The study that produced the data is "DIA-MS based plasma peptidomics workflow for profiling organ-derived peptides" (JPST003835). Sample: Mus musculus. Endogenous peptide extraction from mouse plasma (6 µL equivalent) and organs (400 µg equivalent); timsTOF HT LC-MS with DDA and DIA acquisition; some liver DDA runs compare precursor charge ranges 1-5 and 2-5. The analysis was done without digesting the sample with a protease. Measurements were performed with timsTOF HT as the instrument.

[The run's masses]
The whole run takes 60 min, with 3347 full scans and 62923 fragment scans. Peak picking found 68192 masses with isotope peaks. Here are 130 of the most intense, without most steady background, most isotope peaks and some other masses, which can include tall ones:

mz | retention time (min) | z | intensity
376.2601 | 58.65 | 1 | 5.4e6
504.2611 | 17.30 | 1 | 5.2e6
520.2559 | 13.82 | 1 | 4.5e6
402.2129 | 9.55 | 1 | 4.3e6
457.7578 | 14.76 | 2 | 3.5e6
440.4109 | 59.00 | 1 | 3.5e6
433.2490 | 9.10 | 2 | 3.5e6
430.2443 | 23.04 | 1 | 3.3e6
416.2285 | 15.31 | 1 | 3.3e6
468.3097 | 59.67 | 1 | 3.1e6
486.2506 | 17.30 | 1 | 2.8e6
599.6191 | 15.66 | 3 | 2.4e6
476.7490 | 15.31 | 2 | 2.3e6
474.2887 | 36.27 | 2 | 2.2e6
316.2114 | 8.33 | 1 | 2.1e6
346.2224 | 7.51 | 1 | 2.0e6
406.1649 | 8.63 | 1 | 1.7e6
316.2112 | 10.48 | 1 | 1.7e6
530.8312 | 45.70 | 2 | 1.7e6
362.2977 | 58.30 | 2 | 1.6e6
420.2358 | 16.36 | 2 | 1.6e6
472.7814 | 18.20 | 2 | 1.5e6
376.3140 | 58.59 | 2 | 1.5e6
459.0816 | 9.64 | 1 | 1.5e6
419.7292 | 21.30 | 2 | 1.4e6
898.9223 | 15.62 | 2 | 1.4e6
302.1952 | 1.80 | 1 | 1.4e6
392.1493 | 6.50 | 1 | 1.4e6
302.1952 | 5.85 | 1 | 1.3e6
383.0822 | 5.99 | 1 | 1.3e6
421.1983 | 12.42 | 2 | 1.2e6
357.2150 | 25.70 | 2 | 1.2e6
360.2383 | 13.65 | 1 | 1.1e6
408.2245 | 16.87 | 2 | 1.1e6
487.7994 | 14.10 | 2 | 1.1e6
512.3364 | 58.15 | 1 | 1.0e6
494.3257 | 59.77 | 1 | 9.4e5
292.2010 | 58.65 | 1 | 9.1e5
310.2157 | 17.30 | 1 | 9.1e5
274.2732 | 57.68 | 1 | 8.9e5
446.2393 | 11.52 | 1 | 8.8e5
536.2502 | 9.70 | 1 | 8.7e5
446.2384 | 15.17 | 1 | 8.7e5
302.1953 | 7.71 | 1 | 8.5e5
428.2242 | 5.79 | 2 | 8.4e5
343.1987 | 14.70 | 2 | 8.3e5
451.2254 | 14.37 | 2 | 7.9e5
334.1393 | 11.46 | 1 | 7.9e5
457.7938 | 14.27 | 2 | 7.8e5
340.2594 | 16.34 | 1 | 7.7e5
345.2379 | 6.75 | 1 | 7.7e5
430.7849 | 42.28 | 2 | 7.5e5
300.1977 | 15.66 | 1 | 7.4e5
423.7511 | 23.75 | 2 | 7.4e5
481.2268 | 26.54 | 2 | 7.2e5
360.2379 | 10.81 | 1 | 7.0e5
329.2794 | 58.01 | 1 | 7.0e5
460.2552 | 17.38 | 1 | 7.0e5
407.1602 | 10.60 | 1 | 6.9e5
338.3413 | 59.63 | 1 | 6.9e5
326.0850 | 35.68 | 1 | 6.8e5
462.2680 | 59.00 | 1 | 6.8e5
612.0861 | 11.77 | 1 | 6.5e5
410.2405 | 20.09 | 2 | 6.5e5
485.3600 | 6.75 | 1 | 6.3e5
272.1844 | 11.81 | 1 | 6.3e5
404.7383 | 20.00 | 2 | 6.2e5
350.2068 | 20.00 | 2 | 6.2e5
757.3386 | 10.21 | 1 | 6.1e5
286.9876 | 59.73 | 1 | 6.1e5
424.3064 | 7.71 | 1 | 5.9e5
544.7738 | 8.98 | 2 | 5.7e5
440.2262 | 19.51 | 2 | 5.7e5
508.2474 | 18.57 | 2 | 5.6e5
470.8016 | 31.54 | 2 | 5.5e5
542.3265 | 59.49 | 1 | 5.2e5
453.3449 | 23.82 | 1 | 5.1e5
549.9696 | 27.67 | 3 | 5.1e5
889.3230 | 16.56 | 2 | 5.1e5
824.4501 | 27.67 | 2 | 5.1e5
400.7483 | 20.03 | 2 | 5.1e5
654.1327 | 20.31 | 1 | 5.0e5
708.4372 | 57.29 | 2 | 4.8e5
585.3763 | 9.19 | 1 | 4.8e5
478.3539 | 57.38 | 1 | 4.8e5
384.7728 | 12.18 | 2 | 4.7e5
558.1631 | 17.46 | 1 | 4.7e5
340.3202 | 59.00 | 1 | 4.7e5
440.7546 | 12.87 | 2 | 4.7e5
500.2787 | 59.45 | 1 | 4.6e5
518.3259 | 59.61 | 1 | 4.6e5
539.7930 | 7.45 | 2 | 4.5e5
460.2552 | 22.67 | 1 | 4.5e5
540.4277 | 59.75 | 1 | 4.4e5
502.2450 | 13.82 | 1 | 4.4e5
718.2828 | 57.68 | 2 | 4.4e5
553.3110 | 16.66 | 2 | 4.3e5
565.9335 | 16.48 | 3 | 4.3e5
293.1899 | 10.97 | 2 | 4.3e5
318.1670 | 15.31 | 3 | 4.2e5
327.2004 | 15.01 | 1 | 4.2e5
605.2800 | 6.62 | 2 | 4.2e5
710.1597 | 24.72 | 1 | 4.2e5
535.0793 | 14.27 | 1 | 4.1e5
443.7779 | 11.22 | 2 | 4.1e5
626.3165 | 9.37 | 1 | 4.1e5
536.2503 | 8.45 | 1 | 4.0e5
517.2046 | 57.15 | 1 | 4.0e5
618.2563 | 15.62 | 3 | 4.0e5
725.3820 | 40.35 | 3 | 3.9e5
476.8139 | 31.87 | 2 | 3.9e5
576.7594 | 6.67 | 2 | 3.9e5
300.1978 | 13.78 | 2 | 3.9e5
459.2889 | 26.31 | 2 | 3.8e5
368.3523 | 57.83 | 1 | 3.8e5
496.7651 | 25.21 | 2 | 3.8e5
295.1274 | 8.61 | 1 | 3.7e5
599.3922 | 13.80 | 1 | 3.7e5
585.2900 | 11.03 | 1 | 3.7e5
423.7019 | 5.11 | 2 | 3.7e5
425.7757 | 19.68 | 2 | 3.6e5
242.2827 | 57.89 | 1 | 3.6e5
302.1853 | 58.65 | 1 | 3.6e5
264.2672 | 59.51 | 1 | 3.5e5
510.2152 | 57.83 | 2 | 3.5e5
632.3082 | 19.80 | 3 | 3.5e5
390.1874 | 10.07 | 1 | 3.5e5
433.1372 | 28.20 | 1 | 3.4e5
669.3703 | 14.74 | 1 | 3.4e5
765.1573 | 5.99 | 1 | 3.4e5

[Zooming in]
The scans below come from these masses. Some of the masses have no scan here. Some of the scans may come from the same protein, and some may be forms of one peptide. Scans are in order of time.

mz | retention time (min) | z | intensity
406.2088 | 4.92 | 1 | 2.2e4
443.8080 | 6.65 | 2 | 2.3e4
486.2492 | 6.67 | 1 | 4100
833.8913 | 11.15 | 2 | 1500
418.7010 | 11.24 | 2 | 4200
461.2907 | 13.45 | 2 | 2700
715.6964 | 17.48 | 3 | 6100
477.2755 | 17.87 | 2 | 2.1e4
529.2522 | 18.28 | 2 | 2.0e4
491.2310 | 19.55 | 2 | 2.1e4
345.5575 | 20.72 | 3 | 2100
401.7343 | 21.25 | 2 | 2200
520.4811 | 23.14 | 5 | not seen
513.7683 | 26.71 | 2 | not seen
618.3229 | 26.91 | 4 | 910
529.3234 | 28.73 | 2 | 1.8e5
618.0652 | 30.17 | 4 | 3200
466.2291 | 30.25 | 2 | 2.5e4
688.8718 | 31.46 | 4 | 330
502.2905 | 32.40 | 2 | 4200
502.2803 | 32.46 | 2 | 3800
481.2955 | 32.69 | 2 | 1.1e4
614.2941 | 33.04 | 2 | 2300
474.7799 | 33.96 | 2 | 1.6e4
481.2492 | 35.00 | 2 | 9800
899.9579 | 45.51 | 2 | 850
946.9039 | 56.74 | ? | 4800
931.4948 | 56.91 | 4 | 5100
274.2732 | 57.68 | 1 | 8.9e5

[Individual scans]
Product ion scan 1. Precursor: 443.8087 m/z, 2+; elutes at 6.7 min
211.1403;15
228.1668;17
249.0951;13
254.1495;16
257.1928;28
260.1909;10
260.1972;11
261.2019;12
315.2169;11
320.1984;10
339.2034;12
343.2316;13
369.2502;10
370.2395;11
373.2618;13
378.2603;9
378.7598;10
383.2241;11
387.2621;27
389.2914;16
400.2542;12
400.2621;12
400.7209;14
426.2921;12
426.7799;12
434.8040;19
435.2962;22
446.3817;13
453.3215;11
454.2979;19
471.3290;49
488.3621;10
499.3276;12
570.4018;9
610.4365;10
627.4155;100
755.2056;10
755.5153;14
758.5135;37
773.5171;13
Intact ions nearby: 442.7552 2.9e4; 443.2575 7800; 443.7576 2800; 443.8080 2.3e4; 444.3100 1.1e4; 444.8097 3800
Call: KGTIVKKL
Match probability: 98%
Peak labels: {"260.1972": "y2", "758.5135": "y7", "400.2542": "b4", "499.3276": "b5", "627.4155": "b6", "755.5153": "b7", "378.2603": "b7++", "383.2241": "b4-NH3", "369.2502": "b7-H2O++", "471.3290": "a5", "434.8040": "parent-H2O++", "435.2962": "parent-NH3++"}

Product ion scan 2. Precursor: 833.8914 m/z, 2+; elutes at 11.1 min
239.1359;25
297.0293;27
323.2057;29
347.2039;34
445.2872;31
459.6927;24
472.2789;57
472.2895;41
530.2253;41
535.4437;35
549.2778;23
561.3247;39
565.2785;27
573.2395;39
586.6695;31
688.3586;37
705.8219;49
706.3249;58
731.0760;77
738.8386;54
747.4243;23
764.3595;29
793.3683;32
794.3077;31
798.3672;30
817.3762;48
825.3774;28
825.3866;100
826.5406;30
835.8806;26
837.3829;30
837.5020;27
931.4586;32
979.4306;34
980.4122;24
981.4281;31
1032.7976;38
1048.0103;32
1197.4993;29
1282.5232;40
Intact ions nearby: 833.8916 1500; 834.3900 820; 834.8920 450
Call: (+42.01)-TLKSSEGEGGNSMRTA
Match probability: 99%
Peak labels: {"347.2039": "y3", "565.2785": "y5", "793.3683": "y8", "979.4306": "y10", "1282.5232": "y13", "705.8219": "y14++", "472.2789": "b4", "688.3586": "b6", "738.8386": "b14++", "239.1359": "b2-H2O", "825.3774": "parent-NH3++", "706.3249": "y14++ M+1"}

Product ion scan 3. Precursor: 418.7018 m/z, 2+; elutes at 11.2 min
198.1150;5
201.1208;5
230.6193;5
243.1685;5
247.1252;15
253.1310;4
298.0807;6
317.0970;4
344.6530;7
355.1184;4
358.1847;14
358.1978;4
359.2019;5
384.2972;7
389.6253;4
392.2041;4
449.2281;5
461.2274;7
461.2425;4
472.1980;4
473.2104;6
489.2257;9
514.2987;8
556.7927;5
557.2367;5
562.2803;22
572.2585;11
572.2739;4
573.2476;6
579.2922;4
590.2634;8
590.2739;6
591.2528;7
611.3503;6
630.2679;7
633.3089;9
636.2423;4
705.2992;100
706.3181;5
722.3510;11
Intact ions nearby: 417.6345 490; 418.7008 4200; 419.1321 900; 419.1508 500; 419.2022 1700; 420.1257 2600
Call: GGSRMTDL
Match probability: 99%
Peak labels: {"722.3510": "y6", "358.1847": "b4", "489.2257": "b5", "590.2739": "b6", "705.2992": "b7", "472.1980": "b5-NH3", "572.2585": "b6-H2O", "573.2476": "b6-NH3", "461.2274": "a5", "562.2803": "a6"}

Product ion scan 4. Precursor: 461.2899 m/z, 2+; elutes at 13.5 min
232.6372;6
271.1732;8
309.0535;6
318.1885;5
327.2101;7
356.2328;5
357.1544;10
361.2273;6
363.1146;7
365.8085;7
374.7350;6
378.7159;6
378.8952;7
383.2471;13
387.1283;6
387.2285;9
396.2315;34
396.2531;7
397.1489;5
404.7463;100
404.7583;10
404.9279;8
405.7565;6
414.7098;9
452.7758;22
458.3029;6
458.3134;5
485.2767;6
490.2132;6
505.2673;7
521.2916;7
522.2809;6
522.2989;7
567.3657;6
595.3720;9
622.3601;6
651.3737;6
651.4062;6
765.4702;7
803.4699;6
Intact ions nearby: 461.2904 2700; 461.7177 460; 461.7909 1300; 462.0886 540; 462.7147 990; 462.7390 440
Call: RGLHGIRL
Match probability: 60%
Peak labels: {"458.3134": "y4", "595.3720": "y5", "765.4702": "y7", "383.2471": "y7++", "327.2101": "b3", "232.6372": "b4++", "521.2916": "b5", "271.1732": "y2-NH3", "387.2285": "b7-NH3++", "452.7758": "parent-NH3++"}

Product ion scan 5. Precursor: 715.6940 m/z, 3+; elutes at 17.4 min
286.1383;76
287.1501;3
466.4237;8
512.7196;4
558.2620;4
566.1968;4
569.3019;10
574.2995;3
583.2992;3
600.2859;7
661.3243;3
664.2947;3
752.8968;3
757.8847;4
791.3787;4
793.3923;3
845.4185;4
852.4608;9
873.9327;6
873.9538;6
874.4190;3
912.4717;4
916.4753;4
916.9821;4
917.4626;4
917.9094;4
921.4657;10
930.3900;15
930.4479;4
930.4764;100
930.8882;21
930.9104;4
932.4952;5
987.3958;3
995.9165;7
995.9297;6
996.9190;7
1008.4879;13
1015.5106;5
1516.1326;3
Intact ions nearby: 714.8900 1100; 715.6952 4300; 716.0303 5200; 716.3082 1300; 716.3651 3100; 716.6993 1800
Call: no peptide assigned

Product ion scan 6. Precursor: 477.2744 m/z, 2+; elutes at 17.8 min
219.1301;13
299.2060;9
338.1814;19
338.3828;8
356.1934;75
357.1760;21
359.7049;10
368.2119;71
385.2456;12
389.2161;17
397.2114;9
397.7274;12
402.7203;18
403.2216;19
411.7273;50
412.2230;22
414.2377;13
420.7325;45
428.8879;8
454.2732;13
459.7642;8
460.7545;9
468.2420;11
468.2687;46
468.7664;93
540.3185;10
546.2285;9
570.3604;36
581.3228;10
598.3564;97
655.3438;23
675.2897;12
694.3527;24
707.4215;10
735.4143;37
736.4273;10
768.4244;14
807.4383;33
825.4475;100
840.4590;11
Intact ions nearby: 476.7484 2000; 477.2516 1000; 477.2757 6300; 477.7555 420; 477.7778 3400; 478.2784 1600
Call: KGIDAIHSI
Match probability: 99%
Peak labels: {"356.1934": "y3", "540.3185": "y5", "655.3438": "y6", "768.4244": "y7", "825.4475": "y8", "299.2060": "b3", "414.2377": "b4", "598.3564": "b6", "735.4143": "b7", "368.2119": "b7++", "411.7273": "b8++", "338.1814": "y3-H2O", "807.4383": "y8-H2O", "397.2114": "b4-NH3", "468.2420": "b5-NH3", "581.3228": "b6-NH3", "402.7203": "b8-H2O++", "570.3604": "a6", "707.4215": "a7", "468.2687": "parent-H2O++", "468.7664": "parent-NH3++", "357.1760": "internal-GIDA"}

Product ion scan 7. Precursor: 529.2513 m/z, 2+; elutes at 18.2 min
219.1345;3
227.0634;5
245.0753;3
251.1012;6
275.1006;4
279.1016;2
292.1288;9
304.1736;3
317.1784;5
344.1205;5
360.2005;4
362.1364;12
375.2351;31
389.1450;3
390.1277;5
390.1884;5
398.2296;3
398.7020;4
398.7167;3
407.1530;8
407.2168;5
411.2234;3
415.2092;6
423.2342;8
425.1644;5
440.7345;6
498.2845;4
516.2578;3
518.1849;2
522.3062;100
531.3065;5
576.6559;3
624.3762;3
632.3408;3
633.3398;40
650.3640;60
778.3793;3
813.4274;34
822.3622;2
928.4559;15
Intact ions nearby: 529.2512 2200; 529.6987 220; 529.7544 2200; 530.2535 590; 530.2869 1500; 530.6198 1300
Call: EDYQFRTV
Match probability: 99%
Peak labels: {"219.1345": "y2", "375.2351": "y3", "522.3062": "y4", "650.3640": "y5", "813.4274": "y6", "407.2168": "y6++", "928.4559": "y7", "245.0753": "b2", "633.3398": "y5-NH3", "398.7020": "y6-NH3++", "390.1277": "b3-H2O", "518.1849": "b4-H2O", "292.1288": "internal-YQ"}

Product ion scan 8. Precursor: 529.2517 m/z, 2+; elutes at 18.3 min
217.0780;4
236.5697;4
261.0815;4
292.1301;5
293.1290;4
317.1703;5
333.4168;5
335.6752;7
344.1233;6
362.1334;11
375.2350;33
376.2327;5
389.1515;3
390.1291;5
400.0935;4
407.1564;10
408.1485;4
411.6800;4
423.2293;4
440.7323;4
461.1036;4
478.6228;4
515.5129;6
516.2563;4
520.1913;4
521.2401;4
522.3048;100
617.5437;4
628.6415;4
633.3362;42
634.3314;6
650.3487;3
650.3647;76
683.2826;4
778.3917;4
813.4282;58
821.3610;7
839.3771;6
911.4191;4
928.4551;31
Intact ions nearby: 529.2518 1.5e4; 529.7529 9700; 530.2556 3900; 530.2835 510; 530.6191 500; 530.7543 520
Same precursor as scan 7 and at about the same time. Shared peaks include that scan's y3, y4, y5, y6 and y7.
Call: EDYQFRTV
Match probability: 99%
Peak labels: {"375.2350": "y3", "522.3048": "y4", "650.3647": "y5", "813.4282": "y6", "928.4551": "y7", "839.3771": "b6", "633.3362": "y5-NH3", "317.1703": "y5-NH3++", "390.1291": "b3-H2O", "821.3610": "b6-H2O", "411.6800": "b6-NH3++", "292.1301": "internal-YQ", "407.1564": "internal-DYQ"}

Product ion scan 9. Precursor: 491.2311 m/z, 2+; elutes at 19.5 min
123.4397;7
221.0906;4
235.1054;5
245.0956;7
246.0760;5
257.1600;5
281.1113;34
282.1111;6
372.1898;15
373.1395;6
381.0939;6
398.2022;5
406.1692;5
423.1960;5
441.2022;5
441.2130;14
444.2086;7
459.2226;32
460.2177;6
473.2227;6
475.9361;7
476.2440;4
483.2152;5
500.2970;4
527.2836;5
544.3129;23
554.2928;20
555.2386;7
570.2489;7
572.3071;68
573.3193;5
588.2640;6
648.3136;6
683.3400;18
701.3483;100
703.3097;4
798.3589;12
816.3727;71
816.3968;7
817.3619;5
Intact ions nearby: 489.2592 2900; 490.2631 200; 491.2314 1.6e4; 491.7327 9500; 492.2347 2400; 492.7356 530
Call: KGADSLEDF
Match probability: 95%
Peak labels: {"281.1113": "y2", "257.1600": "b3", "372.1898": "b4", "459.2226": "b5", "572.3071": "b6", "701.3483": "b7", "816.3727": "b8", "441.2130": "b5-H2O", "554.2928": "b6-H2O", "683.3400": "b7-H2O", "798.3589": "b8-H2O", "544.3129": "a6"}

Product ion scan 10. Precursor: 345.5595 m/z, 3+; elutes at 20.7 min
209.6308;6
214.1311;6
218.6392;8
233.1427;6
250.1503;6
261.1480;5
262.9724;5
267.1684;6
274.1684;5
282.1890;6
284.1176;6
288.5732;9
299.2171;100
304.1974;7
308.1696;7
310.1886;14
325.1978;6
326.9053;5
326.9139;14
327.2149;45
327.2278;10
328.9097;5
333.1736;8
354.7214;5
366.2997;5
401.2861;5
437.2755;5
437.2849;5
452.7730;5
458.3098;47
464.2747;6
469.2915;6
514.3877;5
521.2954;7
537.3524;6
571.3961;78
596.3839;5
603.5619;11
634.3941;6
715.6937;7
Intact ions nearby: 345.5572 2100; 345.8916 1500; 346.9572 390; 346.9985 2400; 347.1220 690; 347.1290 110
Call: RGLHGIRLL
Match probability: 99%
Peak labels: {"401.2861": "y3", "571.3961": "y5", "214.1311": "b2", "327.2149": "b3", "464.2747": "b4", "521.2954": "b5", "261.1480": "b5++", "310.1886": "b3-NH3", "299.2171": "a3"}

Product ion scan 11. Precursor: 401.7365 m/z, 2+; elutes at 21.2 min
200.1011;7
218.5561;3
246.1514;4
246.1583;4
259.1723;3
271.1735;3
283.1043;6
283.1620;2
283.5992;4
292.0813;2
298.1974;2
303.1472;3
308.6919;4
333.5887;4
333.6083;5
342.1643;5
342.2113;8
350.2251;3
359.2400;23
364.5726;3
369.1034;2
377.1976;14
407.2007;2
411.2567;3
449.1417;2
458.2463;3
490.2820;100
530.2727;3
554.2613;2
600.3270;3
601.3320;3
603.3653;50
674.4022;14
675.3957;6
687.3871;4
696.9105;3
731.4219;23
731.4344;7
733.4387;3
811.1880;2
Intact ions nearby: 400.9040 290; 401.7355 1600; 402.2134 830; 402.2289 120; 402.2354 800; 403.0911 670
Call: AGAIMARI
Match probability: 99%
Peak labels: {"359.2400": "y3", "490.2820": "y4", "603.3653": "y5", "674.4022": "y6", "731.4219": "y7", "200.1011": "b3", "271.1735": "y2-NH3", "342.2113": "y3-NH3"}

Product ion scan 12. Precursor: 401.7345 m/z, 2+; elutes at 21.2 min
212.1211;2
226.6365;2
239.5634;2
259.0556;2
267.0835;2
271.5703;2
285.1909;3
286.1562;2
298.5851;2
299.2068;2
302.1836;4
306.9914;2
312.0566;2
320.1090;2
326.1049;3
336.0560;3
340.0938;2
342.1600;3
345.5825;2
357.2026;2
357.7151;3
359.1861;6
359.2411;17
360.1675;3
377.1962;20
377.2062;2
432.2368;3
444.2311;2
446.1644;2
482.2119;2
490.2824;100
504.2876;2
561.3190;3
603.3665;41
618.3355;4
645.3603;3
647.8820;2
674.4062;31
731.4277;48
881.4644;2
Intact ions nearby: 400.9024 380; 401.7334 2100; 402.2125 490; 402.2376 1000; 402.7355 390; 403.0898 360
Same precursor as scan 11 and at about the same time. Recurring here: scan 11's y3, y4, y5, y6 and y7.
Call: AGAIMARI
Match probability: 99%
Peak labels: {"359.2411": "y3", "490.2824": "y4", "603.3665": "y5", "302.1836": "y5++", "674.4062": "y6", "731.4277": "y7", "444.2311": "b5", "359.1861": "internal-MAR"}

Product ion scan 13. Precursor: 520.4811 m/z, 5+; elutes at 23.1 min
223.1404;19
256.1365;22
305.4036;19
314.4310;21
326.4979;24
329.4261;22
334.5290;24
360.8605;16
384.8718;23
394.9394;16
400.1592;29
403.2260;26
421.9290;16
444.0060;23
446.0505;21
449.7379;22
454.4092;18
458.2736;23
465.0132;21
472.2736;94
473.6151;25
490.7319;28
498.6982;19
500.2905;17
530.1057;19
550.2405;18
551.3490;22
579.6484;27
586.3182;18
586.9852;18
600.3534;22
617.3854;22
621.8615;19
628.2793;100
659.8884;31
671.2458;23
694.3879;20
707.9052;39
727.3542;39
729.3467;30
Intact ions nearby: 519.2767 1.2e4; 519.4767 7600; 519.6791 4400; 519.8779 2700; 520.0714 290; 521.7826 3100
Call: DHFLDVVQETPTDVGKARSSRIK
Match probability: 60%
Peak labels: {"551.3490": "y10++", "707.9052": "y13++", "472.2736": "y13+++", "400.1592": "b3", "628.2793": "b5", "727.3542": "b6", "600.3534": "y11-NH3++"}

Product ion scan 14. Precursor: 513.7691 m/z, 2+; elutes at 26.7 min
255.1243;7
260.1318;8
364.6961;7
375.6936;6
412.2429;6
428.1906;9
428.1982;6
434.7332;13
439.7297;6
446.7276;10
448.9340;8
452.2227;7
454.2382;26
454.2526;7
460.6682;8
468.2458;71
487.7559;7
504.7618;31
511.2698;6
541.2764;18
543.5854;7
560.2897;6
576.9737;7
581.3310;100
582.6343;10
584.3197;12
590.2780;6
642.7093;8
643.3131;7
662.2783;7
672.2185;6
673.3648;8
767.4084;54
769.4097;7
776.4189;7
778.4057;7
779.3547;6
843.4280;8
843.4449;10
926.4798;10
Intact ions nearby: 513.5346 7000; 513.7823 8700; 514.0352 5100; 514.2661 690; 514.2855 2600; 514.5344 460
Call: TGTWLKSSF
Match probability: 99%
Peak labels: {"468.2458": "y4", "581.3310": "y5", "767.4084": "y6", "434.7332": "y7++", "375.6936": "y6-NH3++", "454.2382": "y8-H2O++", "428.1906": "b4-H2O", "541.2764": "b5-H2O", "843.4280": "b8-H2O", "504.7618": "parent-H2O++"}

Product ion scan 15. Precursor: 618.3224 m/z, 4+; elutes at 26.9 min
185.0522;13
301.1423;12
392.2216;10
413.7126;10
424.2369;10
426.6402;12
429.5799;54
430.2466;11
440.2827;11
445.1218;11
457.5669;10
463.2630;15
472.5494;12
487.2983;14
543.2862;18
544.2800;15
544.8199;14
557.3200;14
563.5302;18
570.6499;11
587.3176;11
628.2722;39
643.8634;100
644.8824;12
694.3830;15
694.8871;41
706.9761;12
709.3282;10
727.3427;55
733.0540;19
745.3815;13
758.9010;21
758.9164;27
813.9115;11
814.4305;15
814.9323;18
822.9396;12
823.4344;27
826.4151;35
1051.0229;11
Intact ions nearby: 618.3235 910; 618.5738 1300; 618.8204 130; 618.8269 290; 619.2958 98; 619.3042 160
Call: DHFLDVVQETPTDVGKARSSRI
Match probability: 90%
Peak labels: {"487.2983": "y9++", "544.8199": "y10++", "643.8634": "y12++", "429.5799": "y12+++", "694.3830": "y13++", "463.2630": "y13+++", "758.9010": "y14++", "822.9396": "y15++", "628.2722": "b5", "727.3427": "b6", "826.4151": "b7", "413.7126": "b7++", "814.4305": "y15-NH3++", "709.3282": "b6-H2O", "814.9323": "y15-NH3++ M+1"}

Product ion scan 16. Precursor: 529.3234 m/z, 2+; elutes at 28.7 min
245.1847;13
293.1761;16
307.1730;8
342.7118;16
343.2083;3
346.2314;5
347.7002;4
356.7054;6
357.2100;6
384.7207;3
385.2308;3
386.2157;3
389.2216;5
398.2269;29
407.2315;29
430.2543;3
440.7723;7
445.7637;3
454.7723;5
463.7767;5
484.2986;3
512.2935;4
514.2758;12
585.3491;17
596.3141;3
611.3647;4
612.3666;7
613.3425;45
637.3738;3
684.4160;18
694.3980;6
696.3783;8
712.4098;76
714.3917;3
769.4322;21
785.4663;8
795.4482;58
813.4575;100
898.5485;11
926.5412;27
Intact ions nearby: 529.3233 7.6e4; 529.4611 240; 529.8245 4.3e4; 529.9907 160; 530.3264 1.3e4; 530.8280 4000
Call: TGARQVVTLL
Match probability: 99%
Peak labels: {"245.1847": "y2", "346.2314": "y3", "386.2157": "b4", "514.2758": "b5", "613.3425": "b6", "307.1730": "b6++", "712.4098": "b7", "356.7054": "b7++", "813.4575": "b8", "407.2315": "b8++", "926.5412": "b9", "463.7767": "b9++", "596.3141": "b6-NH3", "694.3980": "b7-H2O", "347.7002": "b7-H2O++", "795.4482": "b8-H2O", "398.2269": "b8-H2O++", "454.7723": "b9-H2O++", "585.3491": "a6", "684.4160": "a7", "785.4663": "a8", "898.5485": "a9"}

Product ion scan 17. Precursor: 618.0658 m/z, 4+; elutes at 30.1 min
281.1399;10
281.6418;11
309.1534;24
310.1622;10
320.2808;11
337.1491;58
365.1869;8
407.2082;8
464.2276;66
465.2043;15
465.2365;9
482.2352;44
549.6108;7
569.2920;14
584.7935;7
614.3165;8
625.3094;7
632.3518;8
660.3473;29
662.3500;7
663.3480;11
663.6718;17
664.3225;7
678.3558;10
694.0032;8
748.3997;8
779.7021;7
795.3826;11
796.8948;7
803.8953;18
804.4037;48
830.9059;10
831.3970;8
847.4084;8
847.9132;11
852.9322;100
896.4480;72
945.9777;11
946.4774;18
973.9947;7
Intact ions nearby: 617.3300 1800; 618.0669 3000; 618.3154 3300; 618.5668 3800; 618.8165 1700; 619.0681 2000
Call: no confident match

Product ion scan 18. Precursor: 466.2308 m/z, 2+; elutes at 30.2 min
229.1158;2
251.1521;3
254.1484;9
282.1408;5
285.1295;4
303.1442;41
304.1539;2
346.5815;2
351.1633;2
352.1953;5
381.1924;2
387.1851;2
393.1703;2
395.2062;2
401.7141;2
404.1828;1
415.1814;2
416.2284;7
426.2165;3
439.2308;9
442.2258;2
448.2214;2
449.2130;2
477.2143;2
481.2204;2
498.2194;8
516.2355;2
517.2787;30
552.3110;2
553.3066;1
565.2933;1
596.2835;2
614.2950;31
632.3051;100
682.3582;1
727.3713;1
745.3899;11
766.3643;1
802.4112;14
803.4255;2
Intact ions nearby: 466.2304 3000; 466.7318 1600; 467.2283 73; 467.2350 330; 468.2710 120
Call: EGIDTLHF
Match probability: 99%
Peak labels: {"303.1442": "y2", "416.2284": "y3", "517.2787": "y4", "632.3051": "y5", "745.3899": "y6", "802.4112": "y7", "401.7141": "y7++", "415.1814": "b4", "516.2355": "b5", "766.3643": "b7", "614.2950": "y5-H2O", "727.3713": "y6-H2O", "282.1408": "b3-H2O", "498.2194": "b5-H2O", "387.1851": "a4", "251.1521": "internal-LH"}

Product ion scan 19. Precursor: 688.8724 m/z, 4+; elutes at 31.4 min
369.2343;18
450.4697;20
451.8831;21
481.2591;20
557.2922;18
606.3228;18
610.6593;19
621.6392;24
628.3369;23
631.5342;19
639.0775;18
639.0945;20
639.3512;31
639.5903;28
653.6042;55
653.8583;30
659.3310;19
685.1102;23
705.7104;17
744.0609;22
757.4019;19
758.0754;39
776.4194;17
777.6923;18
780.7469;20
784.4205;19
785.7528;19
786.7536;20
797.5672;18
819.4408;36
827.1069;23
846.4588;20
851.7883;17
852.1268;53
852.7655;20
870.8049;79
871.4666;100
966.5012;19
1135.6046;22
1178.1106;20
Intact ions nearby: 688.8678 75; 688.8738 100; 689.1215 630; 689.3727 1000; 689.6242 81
Call: none found

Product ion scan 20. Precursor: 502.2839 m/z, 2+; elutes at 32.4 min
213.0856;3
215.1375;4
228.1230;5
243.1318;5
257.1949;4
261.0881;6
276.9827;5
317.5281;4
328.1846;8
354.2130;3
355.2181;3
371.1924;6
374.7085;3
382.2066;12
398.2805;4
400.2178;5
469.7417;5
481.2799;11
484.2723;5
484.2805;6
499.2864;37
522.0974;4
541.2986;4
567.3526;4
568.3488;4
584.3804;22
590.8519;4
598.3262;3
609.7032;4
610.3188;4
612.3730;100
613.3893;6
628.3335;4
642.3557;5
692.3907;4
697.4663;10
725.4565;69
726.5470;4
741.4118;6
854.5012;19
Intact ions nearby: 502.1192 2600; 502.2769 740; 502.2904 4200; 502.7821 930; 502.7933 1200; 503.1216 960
Call: KGVDVIIEM
Match probability: 90%
Peak labels: {"400.2178": "b4", "499.2864": "b5", "612.3730": "b6", "725.4565": "b7", "854.5012": "b8", "261.0881": "y2-H2O", "382.2066": "b4-H2O", "481.2799": "b5-H2O", "257.1949": "a3", "584.3804": "a6", "697.4663": "a7", "215.1375": "internal-IE-CO", "243.1318": "internal-IE", "328.1846": "internal-DVI", "371.1924": "internal-GVDV"}

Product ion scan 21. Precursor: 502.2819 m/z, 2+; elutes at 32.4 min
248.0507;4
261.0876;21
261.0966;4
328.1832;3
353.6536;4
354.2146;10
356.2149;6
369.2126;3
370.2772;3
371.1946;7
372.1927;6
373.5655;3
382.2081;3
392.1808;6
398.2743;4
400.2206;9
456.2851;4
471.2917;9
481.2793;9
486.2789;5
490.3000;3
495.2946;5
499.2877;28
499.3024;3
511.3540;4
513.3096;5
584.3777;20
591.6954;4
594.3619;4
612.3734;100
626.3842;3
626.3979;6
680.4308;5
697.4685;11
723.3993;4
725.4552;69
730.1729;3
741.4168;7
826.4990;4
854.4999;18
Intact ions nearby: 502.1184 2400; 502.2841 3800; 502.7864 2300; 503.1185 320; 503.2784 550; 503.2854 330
Same precursor as scan 20 and at about the same time. Shared peaks include that scan's b4, b5, b6, b7 and b8.
Call: KGVDVIIEM
Match probability: 99%
Peak labels: {"392.1808": "y3", "400.2206": "b4", "499.2877": "b5", "612.3734": "b6", "725.4552": "b7", "854.4999": "b8", "261.0876": "y2-H2O", "382.2081": "b4-H2O", "481.2793": "b5-H2O", "594.3619": "b6-H2O", "471.2917": "a5", "584.3777": "a6", "826.4990": "a8", "371.1946": "internal-GVDV"}

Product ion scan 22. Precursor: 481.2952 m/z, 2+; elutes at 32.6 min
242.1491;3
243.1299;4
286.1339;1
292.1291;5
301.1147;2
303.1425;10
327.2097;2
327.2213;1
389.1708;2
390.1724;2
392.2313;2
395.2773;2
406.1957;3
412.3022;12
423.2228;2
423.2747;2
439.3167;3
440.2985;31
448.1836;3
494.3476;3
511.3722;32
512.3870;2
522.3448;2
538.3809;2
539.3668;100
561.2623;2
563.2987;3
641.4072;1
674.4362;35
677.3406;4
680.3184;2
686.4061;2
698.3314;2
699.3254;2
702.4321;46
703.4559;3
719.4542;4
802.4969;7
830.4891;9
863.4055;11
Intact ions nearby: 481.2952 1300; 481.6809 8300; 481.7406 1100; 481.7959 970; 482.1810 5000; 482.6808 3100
Call: RGLIVYQL
Match probability: 99%
Peak labels: {"423.2228": "y3", "440.2985": "b4", "539.3668": "b5", "702.4321": "b6", "830.4891": "b7", "242.1491": "y2-H2O", "406.1957": "y3-NH3", "423.2747": "b4-NH3", "522.3448": "b5-NH3", "412.3022": "a4", "511.3722": "a5", "674.4362": "a6", "802.4969": "a7", "292.1291": "internal-YQ"}

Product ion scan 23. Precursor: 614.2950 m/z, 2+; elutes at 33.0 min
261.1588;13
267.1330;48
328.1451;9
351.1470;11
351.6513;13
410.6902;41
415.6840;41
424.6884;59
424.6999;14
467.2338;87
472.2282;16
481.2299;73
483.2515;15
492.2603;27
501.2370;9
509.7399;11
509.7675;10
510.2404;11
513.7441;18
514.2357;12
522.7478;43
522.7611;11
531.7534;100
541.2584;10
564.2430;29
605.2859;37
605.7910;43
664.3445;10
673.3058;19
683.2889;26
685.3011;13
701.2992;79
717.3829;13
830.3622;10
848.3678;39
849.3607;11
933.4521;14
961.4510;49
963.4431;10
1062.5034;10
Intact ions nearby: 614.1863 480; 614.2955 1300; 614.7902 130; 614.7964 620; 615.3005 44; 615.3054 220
Call: EDYRHFLTF
Match probability: 99%
Peak labels: {"267.1330": "y2", "664.3445": "y5", "492.2603": "y7++", "564.2430": "b4", "701.2992": "b5", "848.3678": "b6", "424.6884": "b6++", "961.4510": "b7", "481.2299": "b7++", "1062.5034": "b8", "531.7534": "b8++", "483.2515": "y7-H2O++", "541.2584": "y8-NH3++", "683.2889": "b5-H2O", "830.3622": "b6-H2O", "415.6840": "b6-H2O++", "472.2282": "b7-H2O++", "522.7478": "b8-H2O++", "673.3058": "a5", "933.4521": "a7", "605.2859": "parent-H2O++", "261.1588": "internal-FL", "605.7910": "parent-H2O++ M+1"}

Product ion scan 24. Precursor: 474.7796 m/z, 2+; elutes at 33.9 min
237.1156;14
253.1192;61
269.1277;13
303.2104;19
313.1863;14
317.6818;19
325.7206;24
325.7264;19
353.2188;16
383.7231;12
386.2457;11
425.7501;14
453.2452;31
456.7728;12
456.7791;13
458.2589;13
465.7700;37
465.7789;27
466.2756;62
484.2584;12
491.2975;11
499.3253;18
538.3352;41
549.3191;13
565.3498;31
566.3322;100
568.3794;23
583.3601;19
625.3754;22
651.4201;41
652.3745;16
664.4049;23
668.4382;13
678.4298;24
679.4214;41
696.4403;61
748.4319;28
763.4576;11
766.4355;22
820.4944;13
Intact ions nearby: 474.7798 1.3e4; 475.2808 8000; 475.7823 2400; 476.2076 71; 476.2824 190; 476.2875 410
Call: QGVKGLLSF
Match probability: 95%
Peak labels: {"253.1192": "y2", "664.4049": "y6", "820.4944": "y8", "583.3601": "b6", "696.4403": "b7", "453.2452": "b5-NH3", "565.3498": "b6-H2O", "566.3322": "b6-NH3", "678.4298": "b7-H2O", "679.4214": "b7-NH3", "383.7231": "b8-NH3++", "465.7700": "parent-H2O++"}

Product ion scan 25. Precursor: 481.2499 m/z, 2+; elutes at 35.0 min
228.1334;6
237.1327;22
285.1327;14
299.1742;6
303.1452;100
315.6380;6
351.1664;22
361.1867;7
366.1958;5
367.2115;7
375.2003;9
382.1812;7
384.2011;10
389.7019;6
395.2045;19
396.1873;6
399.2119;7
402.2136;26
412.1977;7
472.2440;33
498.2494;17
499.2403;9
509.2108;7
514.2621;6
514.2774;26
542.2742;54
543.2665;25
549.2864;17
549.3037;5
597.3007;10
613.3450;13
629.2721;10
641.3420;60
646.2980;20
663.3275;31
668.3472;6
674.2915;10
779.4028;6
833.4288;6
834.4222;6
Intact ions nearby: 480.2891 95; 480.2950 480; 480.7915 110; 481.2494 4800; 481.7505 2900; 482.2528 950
Call: QGLNFVHF
Match probability: 99%
Peak labels: {"303.1452": "y2", "402.2136": "y3", "549.2864": "y4", "663.3275": "y5", "833.4288": "y7", "299.1742": "b3", "285.1327": "y2-H2O", "384.2011": "y3-H2O", "646.2980": "y5-NH3", "395.2045": "b4-H2O", "396.1873": "b4-NH3", "542.2742": "b5-H2O", "543.2665": "b5-NH3", "641.3420": "b6-H2O", "389.7019": "b7-H2O++", "472.2440": "parent-H2O++", "228.1334": "internal-LN", "237.1327": "internal-VH", "361.1867": "internal-NFV", "375.2003": "internal-LNF", "498.2494": "internal-NFVH"}

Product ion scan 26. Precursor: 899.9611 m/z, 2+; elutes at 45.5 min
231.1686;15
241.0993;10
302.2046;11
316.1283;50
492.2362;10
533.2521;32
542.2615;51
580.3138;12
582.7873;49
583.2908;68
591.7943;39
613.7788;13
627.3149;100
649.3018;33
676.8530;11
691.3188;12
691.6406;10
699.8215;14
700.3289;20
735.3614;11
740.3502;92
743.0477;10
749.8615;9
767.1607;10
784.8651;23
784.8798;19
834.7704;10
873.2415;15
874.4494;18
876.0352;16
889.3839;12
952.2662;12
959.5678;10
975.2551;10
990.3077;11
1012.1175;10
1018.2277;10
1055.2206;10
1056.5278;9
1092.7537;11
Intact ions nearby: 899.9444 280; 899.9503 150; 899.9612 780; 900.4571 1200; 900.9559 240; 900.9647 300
Call: WEPPPSTVSNMATVAVL
Match probability: 60%
Peak labels: {"231.1686": "y2", "302.2046": "y3", "316.1283": "b2"}

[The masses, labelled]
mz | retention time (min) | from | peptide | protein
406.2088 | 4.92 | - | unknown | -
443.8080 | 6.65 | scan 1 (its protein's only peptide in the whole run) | KGTIVKKL | Hectd3 (rests on one peptide)
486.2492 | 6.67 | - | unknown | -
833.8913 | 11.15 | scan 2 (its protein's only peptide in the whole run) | (+42.01)-TLKSSEGEGGNSMRTA | Mpp1 (rests on one peptide)
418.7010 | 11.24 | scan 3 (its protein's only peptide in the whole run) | GGSRMTDL | Eif2b3 (rests on one peptide)
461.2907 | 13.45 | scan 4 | RGLHGIRL (uncertain) | Mgmt, if the peptide is right
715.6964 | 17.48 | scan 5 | unknown | -
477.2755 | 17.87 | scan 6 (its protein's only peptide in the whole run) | KGIDAIHSI | Bltp3b (rests on one peptide)
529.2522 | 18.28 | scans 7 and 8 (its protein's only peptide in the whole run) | EDYQFRTV | Mndal (or a close relative) (rests on one peptide)
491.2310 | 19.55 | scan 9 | KGADSLEDF | Ddx3x (or a close relative)
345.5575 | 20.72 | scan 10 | RGLHGIRLL | Mgmt
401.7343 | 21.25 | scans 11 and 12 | AGAIMARI | Acaa1b
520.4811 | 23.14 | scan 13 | DHFLDVVQETPTDVGKARSSRIK (uncertain) | Svep1, if the peptide is right
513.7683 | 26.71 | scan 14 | TGTWLKSSF | Mgmt
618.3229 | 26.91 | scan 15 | DHFLDVVQETPTDVGKARSSRI | Svep1
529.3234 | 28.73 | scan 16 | TGARQVVTLL | Acaa1b (or a close relative)
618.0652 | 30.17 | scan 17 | unknown | -
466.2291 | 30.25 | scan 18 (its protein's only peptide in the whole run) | EGIDTLHF | Cnot8 (rests on one peptide)
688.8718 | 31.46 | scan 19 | unknown | -
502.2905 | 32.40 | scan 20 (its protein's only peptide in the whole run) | KGVDVIIEM | Cryz (rests on one peptide)
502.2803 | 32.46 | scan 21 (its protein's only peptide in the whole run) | KGVDVIIEM | Cryz (rests on one peptide)
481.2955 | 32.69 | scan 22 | RGLIVYQL | Rae1
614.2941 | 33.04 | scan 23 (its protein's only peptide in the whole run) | EDYRHFLTF | Helz2 (rests on one peptide)
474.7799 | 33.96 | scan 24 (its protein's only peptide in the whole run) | QGVKGLLSF | Mfsd14a (or a close relative) (rests on one peptide)
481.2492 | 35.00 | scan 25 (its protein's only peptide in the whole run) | QGLNFVHF | Dnase2b (rests on one peptide)
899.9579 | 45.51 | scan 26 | WEPPPSTVSNMATVAVL (uncertain) | H2-K1, if the peptide is right
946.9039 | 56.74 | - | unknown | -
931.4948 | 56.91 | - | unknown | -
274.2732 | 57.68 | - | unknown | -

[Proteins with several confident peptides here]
- Scans 10 and 14: 2 peptides of Methylated-DNA--protein-cysteine methyltransferase (Mgmt, P26187). These scans cover residues 26-34 and 192-200 of its 211 residues. Scan 4 may belong here too.
- Scans 11, 12 and 16: 2 peptides of 3-ketoacyl-CoA thiolase B, peroxisomal (Acaa1b, Q8VCH0). These scans cover residues 96-103 and 382-391 of its 424 residues. 1 of the peptides could also come from a close relative.